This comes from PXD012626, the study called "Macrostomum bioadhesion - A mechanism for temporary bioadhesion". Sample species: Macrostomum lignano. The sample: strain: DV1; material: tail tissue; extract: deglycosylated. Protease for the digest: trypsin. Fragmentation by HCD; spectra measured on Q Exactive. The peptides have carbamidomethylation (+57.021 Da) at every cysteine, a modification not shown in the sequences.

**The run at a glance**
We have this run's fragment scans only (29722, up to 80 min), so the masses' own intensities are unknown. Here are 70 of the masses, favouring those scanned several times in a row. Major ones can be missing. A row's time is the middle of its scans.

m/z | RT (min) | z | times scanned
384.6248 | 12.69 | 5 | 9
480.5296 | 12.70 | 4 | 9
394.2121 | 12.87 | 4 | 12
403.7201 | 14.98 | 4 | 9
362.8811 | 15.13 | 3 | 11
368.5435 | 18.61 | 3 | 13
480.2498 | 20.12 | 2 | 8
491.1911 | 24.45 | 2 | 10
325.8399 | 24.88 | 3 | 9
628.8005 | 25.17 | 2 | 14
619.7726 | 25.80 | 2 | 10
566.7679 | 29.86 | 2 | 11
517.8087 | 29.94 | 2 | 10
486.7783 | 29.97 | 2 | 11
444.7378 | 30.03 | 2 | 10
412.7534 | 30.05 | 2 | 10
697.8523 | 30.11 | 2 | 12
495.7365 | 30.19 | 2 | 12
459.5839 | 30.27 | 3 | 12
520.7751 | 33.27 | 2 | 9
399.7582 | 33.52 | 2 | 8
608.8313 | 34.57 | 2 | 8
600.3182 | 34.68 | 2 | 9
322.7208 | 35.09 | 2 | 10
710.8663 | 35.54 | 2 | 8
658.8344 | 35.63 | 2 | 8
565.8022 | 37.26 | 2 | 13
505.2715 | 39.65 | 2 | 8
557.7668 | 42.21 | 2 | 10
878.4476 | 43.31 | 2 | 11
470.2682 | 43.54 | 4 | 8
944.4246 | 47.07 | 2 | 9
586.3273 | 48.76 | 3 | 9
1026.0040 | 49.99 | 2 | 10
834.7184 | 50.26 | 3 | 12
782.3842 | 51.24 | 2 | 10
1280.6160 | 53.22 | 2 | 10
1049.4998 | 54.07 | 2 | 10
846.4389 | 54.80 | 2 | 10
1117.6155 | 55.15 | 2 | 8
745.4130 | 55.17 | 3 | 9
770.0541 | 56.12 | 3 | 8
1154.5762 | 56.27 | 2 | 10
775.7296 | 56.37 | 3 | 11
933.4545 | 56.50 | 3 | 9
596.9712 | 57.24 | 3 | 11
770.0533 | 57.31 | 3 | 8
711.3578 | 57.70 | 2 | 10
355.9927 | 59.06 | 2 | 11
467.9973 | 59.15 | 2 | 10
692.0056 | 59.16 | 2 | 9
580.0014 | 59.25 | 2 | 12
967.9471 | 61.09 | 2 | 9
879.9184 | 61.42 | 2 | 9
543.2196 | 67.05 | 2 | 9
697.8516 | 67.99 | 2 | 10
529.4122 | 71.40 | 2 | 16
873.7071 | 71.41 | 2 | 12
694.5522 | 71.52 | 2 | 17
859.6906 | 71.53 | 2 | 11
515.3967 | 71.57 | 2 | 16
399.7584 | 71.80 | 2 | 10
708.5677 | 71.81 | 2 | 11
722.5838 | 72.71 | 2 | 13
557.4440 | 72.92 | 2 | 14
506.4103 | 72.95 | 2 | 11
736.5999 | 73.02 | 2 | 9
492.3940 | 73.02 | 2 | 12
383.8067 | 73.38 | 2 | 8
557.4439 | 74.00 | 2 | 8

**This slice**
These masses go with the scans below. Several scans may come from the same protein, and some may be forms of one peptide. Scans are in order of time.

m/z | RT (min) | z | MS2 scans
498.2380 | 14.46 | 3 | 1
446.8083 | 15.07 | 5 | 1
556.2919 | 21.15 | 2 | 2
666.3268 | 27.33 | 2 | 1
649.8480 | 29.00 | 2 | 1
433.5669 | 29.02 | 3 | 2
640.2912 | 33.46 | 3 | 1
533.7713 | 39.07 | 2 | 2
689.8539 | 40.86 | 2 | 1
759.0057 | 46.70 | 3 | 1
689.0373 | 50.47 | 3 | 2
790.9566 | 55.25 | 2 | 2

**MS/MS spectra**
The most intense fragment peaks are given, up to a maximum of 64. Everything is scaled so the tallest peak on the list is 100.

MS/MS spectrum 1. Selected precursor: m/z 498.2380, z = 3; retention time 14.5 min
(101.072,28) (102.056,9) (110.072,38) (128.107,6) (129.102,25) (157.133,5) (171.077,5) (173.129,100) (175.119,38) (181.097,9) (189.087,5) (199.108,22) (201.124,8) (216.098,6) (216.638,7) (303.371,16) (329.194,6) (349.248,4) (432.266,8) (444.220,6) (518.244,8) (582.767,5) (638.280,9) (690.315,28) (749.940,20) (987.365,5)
Fragment matches:
y1	175.12
y3	432.27
y3^2	216.64
y9^2	518.24
y10^2	582.77
y12^2	690.32
b2	201.12
y11-NH3^2	638.28
a2	173.13
ST-H2O internal	171.08
ST internal	189.09
SQ internal	216.10
Q immonium	101.07
E immonium	102.06
Peptide: LSQESTENGDTRR, almost certain

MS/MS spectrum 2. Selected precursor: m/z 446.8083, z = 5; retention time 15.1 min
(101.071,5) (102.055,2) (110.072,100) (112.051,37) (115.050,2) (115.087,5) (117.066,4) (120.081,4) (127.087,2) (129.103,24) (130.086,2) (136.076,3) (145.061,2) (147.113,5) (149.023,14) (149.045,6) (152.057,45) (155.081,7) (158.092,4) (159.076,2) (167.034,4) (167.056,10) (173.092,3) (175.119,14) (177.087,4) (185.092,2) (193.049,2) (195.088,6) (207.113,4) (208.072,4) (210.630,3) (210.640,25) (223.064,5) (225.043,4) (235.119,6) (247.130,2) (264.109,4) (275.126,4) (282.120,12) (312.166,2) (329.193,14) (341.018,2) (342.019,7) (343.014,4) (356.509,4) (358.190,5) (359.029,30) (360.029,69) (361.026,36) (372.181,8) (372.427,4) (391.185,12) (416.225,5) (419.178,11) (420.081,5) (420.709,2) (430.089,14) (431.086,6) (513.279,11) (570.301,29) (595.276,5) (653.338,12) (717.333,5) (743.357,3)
Fragment matches:
y1	175.12
y3	329.19
y4	416.23
y5	513.28
y6	570.30
y7	717.33
b2	145.06
b3	282.12
b4	419.18
b8	743.36
b8^2	372.18
b9^2	420.71
y1-NH3	158.09
y3-NH3	312.17
y7-CH4SO	653.34
b3-H2O	264.11
a2	117.07
a4	391.19
H immonium	110.07
Peptide: SGHHPGLGPHGGGGGGGHM[Oxidation]GPSPGR, highly likely

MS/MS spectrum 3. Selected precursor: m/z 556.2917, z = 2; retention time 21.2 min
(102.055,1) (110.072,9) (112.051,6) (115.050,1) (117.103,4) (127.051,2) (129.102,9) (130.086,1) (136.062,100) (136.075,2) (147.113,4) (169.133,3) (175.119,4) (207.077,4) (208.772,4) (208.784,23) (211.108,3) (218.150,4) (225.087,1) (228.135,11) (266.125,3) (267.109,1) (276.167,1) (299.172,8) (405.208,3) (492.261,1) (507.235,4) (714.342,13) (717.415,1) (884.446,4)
Fragment matches:
y1	175.12
y2	276.17
y3	405.21
y6	714.34
y8	884.45
b2	228.14
b3	299.17
b2-NH3	211.11
E immonium	102.06
Peptide: VQAVPPDETR, almost certain

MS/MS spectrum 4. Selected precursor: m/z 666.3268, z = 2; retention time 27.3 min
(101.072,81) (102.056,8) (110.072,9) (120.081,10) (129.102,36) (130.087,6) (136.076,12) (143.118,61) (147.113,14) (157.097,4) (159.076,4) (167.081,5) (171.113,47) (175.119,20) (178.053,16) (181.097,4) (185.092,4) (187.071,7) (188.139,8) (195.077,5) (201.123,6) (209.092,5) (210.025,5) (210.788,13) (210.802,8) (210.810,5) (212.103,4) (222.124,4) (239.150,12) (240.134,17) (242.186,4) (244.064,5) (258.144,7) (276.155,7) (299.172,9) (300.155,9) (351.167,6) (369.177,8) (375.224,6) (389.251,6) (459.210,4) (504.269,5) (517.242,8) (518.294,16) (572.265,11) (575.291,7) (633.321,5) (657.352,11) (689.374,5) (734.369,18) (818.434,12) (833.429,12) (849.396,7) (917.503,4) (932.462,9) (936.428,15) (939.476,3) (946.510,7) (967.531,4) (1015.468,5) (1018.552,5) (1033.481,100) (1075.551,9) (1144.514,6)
Fragment matches:
y1	175.12
y3	389.25
y4	518.29
y5	633.32
y6	734.37
y7	849.40
y8	936.43
y9	1033.48
y9^2	517.24
b2	171.11
b3	299.17
y9-H2O	1015.47
y10-NH3	1144.51
y10-H2O^2	572.27
a2	143.12
PS-CO internal	157.10
PS-H2O internal	167.08
PS internal	185.09
DETI internal	459.21
Q immonium	101.07
E immonium	102.06
Peptide: GLQPSDTDETIR, almost certain
Apparently also in the isolation window: QKELSEIEVEK (2+), giving y1 147.11, y2 276.16, y3 375.22, y4 504.27, y7 833.43, y8 946.51, y9 1075.55

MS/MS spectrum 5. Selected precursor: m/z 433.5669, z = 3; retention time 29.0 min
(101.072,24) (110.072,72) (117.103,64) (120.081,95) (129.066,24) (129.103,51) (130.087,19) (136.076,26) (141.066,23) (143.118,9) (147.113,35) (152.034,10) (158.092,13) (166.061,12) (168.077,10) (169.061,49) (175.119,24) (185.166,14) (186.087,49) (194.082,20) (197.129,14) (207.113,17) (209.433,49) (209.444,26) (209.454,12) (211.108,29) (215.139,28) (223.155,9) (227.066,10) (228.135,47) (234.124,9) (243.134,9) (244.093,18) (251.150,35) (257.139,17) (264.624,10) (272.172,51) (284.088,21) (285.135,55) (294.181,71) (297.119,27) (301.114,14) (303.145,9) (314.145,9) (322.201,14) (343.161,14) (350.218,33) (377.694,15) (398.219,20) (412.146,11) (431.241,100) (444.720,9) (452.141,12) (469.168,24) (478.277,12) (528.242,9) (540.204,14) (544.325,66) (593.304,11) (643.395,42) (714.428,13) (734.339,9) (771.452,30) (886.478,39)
Fragment matches:
y1	147.11
y2	294.18
y3	431.24
y4	544.33
y5	643.40
y5^2	322.20
y6	714.43
y7	771.45
y8	886.48
b2	228.14
b5	528.24
y1-H2O	129.10
y1-NH3	130.09
b2-NH3	211.11
DGA internal	244.09
GQD internal	301.11
QGQ internal	314.15
DGAV internal	343.16
VIH internal	350.22
IHF internal	398.22
Q immonium	101.07
H immonium	110.07
F immonium	120.08
Peptide: VQGQDGAVIHFK, almost certain

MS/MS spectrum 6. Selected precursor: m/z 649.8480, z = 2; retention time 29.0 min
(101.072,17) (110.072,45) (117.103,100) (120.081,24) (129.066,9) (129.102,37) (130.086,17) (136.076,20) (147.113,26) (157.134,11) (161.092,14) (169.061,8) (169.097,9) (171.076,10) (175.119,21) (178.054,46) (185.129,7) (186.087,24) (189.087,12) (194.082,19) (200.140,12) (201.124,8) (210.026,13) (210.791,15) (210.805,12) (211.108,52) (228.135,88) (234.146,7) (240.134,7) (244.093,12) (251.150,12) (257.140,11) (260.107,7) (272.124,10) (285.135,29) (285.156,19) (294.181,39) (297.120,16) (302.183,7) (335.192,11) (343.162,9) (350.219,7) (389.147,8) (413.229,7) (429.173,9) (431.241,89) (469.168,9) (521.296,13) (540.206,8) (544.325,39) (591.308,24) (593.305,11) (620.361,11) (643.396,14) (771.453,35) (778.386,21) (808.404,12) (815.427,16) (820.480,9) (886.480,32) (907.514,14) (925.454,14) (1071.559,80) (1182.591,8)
Same neutral mass as scan 5, in a different charge state and at about the same time. Recurring here: that scan's b2, y1, y2, y3, y4, y5, y7 and y8.
Fragment matches:
y1	147.11
y2	294.18
y3	431.24
y4	544.33
y5	643.40
y7	771.45
y8	886.48
y10	1071.56
b2	228.14
b3	285.16
y1-H2O	129.10
y1-NH3	130.09
y3-H2O	413.23
y11-NH3	1182.59
y11-H2O^2	591.31
b2-NH3	211.11
a2	200.14
GA internal	129.07
QG internal	186.09
QD internal	244.09
IH internal	251.15
HF-CO internal	257.14
HF internal	285.14
DGAV internal	343.16
VIH internal	350.22
QGQD internal	429.17
Q immonium	101.07
H immonium	110.07
F immonium	120.08
Peptide: VQGQDGAVIHFK, almost certain

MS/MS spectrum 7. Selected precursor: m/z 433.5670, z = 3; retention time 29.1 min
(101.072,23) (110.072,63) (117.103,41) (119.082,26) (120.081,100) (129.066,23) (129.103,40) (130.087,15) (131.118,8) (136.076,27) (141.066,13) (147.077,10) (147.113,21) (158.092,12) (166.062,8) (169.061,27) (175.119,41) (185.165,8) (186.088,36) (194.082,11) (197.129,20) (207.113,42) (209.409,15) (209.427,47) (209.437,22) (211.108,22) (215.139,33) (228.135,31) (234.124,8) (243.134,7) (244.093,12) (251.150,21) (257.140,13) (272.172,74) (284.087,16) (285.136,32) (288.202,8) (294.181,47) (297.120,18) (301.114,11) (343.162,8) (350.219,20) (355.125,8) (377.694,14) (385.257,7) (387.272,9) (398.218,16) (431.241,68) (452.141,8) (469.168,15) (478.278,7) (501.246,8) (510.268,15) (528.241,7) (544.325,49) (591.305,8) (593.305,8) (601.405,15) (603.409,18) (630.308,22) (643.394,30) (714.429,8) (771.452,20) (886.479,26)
The same precursor as scan 5 and at about the same time. Recurring here: that scan's y1, y2, y3, y4, y5, y6, y7 and y8.
Fragment matches:
y1	147.11
y2	294.18
y3	431.24
y4	544.33
y5	643.39
y6	714.43
y7	771.45
y8	886.48
b2	228.14
b5	528.24
y1-H2O	129.10
y1-NH3	130.09
y11-H2O^2	591.31
b2-NH3	211.11
DGA internal	244.09
GQD internal	301.11
DGAV internal	343.16
VIH internal	350.22
IHF internal	398.22
Q immonium	101.07
H immonium	110.07
F immonium	120.08
Peptide: VQGQDGAVIHFK, almost certain

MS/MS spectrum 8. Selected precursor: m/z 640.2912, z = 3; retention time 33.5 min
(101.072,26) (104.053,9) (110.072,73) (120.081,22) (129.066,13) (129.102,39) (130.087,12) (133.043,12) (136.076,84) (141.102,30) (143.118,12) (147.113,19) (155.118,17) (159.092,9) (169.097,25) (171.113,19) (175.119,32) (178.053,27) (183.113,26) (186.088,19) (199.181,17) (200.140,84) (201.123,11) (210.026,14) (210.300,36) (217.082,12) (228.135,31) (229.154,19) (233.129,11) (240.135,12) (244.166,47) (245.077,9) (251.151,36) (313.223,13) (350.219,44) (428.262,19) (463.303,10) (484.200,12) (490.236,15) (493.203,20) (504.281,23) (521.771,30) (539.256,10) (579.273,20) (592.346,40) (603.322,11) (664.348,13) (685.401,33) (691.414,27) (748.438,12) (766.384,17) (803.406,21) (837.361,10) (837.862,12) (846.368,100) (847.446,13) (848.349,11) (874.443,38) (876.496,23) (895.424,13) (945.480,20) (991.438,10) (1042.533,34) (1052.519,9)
Fragment matches:
y1	175.12
y4	579.27
y6	837.36
y13^2	846.37
b2	228.14
y13-NH3^2	837.86
a2	200.14
M immonium	104.05
C(cam) immonium	133.04
W immonium	159.09
Peptide: NLPTRPECNEEWMSR, about even

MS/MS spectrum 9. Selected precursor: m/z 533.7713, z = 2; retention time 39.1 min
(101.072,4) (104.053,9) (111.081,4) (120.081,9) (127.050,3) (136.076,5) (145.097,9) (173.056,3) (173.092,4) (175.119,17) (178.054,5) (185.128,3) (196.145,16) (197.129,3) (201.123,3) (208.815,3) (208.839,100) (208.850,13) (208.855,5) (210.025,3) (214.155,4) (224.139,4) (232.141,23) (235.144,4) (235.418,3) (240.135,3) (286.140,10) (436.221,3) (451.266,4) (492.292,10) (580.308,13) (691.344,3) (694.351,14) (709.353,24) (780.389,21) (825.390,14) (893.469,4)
Fragment matches:
y1	175.12
y3	451.27
y4	580.31
y5	709.35
y6	780.39
y7	893.47
b2	173.06
b3	286.14
y5-H2O	691.34
Y immonium	136.08
Peptide: GDLAEEYLR at M+1, highly likely

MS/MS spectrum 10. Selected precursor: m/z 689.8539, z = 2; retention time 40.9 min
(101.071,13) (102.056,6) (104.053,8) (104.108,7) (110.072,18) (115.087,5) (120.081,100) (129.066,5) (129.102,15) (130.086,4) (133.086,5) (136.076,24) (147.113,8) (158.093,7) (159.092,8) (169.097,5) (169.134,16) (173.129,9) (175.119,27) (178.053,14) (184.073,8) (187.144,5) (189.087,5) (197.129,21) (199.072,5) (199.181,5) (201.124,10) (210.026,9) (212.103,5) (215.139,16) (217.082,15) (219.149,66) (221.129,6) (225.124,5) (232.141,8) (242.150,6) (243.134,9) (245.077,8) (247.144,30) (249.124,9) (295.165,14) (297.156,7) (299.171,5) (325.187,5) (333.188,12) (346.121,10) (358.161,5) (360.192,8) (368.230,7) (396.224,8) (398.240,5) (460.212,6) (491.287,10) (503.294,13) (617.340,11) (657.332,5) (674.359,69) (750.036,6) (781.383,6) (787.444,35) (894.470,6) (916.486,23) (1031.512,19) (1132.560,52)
Fragment matches:
y1	175.12
y2	232.14
y3	333.19
y5	503.29
y6	617.34
y7	674.36
y8	787.44
y9	916.49
y10	1031.51
y11	1132.56
b2	247.14
y1-NH3	158.09
y7-NH3	657.33
a2	219.15
LT-CO internal	187.14
TD-CO internal	189.09
LT-H2O internal	197.13
TD-H2O internal	199.07
LT internal	215.14
TD internal	217.08
FT-CO internal	221.13
EL-H2O internal	225.12
EL internal	243.13
DE internal	245.08
FT internal	249.12
DEL internal	358.16
E immonium	102.06
F immonium	120.08
Peptide: VFTDELGNGLTGR, almost certain

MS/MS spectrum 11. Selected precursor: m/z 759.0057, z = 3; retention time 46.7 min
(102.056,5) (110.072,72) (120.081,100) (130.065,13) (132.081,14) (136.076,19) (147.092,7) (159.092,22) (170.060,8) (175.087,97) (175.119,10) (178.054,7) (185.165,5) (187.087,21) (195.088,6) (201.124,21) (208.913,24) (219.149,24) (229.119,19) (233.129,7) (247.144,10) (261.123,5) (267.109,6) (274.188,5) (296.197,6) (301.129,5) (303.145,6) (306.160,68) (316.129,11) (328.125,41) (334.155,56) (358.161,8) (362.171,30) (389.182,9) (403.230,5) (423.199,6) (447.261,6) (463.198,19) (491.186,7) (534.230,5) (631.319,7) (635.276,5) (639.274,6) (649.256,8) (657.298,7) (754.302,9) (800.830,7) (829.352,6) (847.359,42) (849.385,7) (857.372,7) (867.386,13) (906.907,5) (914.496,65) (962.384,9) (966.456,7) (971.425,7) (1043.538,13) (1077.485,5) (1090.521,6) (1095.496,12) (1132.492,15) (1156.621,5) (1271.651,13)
Fragment matches: nothing assigned
Peptide: unidentified

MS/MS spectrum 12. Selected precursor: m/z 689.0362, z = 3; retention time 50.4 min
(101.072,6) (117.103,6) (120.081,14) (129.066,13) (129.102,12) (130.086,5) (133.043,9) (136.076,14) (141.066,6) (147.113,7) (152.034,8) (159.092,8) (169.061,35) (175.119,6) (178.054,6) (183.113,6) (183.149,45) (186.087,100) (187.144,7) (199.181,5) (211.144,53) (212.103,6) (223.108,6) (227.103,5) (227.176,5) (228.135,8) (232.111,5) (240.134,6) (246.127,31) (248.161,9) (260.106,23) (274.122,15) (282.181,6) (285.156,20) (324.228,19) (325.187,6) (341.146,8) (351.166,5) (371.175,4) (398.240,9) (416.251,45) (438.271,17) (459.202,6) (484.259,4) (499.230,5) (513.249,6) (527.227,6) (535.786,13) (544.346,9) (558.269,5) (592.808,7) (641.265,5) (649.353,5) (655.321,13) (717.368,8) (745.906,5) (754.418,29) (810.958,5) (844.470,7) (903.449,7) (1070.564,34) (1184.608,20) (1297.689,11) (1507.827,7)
Fragment matches:
y1	147.11
y2	248.16
y4	416.25
y5	544.35
y7	844.47
y9	1070.56
y9^2	535.79
y10	1184.61
y10^2	592.81
y11	1297.69
y11^2	649.35
y13	1507.83
y13^2	754.42
y14^2	810.96
b2	186.09
b3	285.16
b5	558.27
b6	655.32
y1-H2O	129.10
y1-NH3	130.09
y4-H2O	398.24
y13-NH3^2	745.91
b2-NH3	169.06
LP-CO internal	183.15
II-CO internal	199.18
LP internal	211.14
NP internal	212.10
PE internal	227.10
II internal	227.18
QV internal	228.14
VC-CO internal	232.11
CL-CO internal	246.13
VC internal	260.11
CL internal	274.12
LPI internal	324.23
INP internal	325.19
NPE internal	341.15
CLP internal	371.18
PIIN internal	438.27
CLPI internal	484.26
PENW internal	527.23
Q immonium	101.07
C(cam) immonium	133.04
W immonium	159.09
Peptide: GQVCLPIINPENWKPATK, almost certain

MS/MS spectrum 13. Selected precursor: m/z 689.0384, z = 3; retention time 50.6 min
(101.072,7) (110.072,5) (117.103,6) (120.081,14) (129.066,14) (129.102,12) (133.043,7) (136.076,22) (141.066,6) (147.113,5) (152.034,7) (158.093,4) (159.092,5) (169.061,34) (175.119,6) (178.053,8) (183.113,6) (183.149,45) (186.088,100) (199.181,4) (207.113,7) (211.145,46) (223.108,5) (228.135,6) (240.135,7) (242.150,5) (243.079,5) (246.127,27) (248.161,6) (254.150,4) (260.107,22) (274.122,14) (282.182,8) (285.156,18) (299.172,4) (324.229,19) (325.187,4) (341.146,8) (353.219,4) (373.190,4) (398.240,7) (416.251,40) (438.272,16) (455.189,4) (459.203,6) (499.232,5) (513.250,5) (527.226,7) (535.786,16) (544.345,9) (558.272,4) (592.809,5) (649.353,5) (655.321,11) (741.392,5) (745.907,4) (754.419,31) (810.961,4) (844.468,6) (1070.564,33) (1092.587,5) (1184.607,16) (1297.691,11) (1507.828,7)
Same precursor as scan 12 and at about the same time. The peaks in common include scan 12's y9^2, y10, y10^2, y11, y11^2, y13, y13^2 and y14^2.
Fragment matches:
y1	147.11
y2	248.16
y4	416.25
y5	544.35
y7	844.47
y9	1070.56
y9^2	535.79
y10	1184.61
y10^2	592.81
y11	1297.69
y11^2	649.35
y13	1507.83
y13^2	754.42
y14^2	810.96
b2	186.09
b3	285.16
b5	558.27
b6	655.32
b10	1092.59
y1-H2O	129.10
y4-H2O	398.24
y13-NH3^2	745.91
b2-NH3	169.06
a2	158.09
LP-CO internal	183.15
LP internal	211.15
QV internal	228.14
CL-CO internal	246.13
VC internal	260.11
CL internal	274.12
LPI internal	324.23
INP internal	325.19
NPE internal	341.15
VCL internal	373.19
PIIN internal	438.27
NPEN internal	455.19
PENW internal	527.23
Q immonium	101.07
C(cam) immonium	133.04
W immonium	159.09
Peptide: GQVCLPIINPENWKPATK, almost certain

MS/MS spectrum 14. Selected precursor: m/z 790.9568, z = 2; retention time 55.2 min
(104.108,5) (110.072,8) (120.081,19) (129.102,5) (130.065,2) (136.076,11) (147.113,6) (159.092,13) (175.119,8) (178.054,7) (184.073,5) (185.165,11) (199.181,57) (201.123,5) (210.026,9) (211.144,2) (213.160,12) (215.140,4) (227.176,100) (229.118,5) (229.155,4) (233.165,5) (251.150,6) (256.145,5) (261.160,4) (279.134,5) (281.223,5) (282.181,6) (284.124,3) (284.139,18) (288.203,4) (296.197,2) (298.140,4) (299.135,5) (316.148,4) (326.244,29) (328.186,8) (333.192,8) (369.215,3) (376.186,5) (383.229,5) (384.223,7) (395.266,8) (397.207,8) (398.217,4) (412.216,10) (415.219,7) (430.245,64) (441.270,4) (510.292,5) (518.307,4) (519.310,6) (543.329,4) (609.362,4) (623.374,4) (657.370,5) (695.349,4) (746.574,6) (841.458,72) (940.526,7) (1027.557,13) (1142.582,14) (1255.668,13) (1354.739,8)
Fragment matches:
y1	147.11
y2	333.19
y3	430.25
y4	543.33
y6	657.37
y8	841.46
y9	940.53
y10	1027.56
y11	1142.58
y12	1255.67
y13	1354.74
b2	227.18
b3	326.24
y1-H2O	129.10
b6-H2O	623.37
a2	199.18
LV-CO internal	185.17
LD-CO internal	201.12
LP internal	211.14
LV internal	213.16
LD internal	229.12
PW-CO internal	256.15
PW internal	284.14
LDS-H2O internal	298.14
PSGG internal	299.14
LDS internal	316.15
VLD internal	328.19
PSGGL internal	412.22
VLDS internal	415.22
LVLD internal	441.27
W immonium	159.09
Peptide: ILVLDSVPSGGLPWK, almost certain

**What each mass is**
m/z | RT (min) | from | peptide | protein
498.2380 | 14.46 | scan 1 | LSQESTENGDTRR | UPF0160 protein MYG1, mitochondrial (A0A1I8IWH6)
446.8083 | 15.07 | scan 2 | SGHHPGLGPHGGGGGGGHM[Oxidation]GPSPGR | RRM domain-containing protein (A0A267GSH2)
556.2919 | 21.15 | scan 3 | VQAVPPDETR | UPF0160 protein MYG1, mitochondrial (A0A1I8IWH6)
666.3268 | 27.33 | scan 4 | GLQPSDTDETIR | RRM domain-containing protein (A0A267GSH2)
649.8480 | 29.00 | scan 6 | VQGQDGAVIHFK | Small ubiquitin-related modifier (A0A267EYF5)
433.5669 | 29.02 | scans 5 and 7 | VQGQDGAVIHFK | Small ubiquitin-related modifier (A0A267EYF5)
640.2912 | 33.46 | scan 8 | NLPTRPECNEEWMSR (only a guess) | RRM domain-containing protein (A0A267GSH2), if the peptide is right
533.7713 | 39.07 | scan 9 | GDLAEEYLR at M+1 | E2 ubiquitin-conjugating enzyme (A0A1I8HV70)
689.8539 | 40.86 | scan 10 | VFTDELGNGLTGR | RRM domain-containing protein (A0A267GSH2)
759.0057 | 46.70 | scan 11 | unknown | -
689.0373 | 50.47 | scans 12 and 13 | GQVCLPIINPENWKPATK | E2 ubiquitin-conjugating enzyme (A0A1I8HV70)
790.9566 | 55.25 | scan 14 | ILVLDSVPSGGLPWK | UPF0160 protein MYG1, mitochondrial (A0A1I8IWH6)

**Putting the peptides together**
- Scans 1, 3 and 14: 3 peptides of UPF0160 protein MYG1, mitochondrial (A0A1I8IWH6). These scans cover residues 62-74, 294-308 and 338-347 of its 409 residues.
- Scans 2, 4 and 10: 3 peptides of RRM domain-containing protein (BOX15_Mlig000030g1, A0A267GSH2). These scans cover residues 129-153, 204-215 and 308-320 of its 586 residues. Scan 8 may belong here too.
- Scans 9, 12 and 13: 2 peptides of E2 ubiquitin-conjugating enzyme (A0A1I8HV70). These scans cover residues 86-103 and 126-134 of its 155 residues.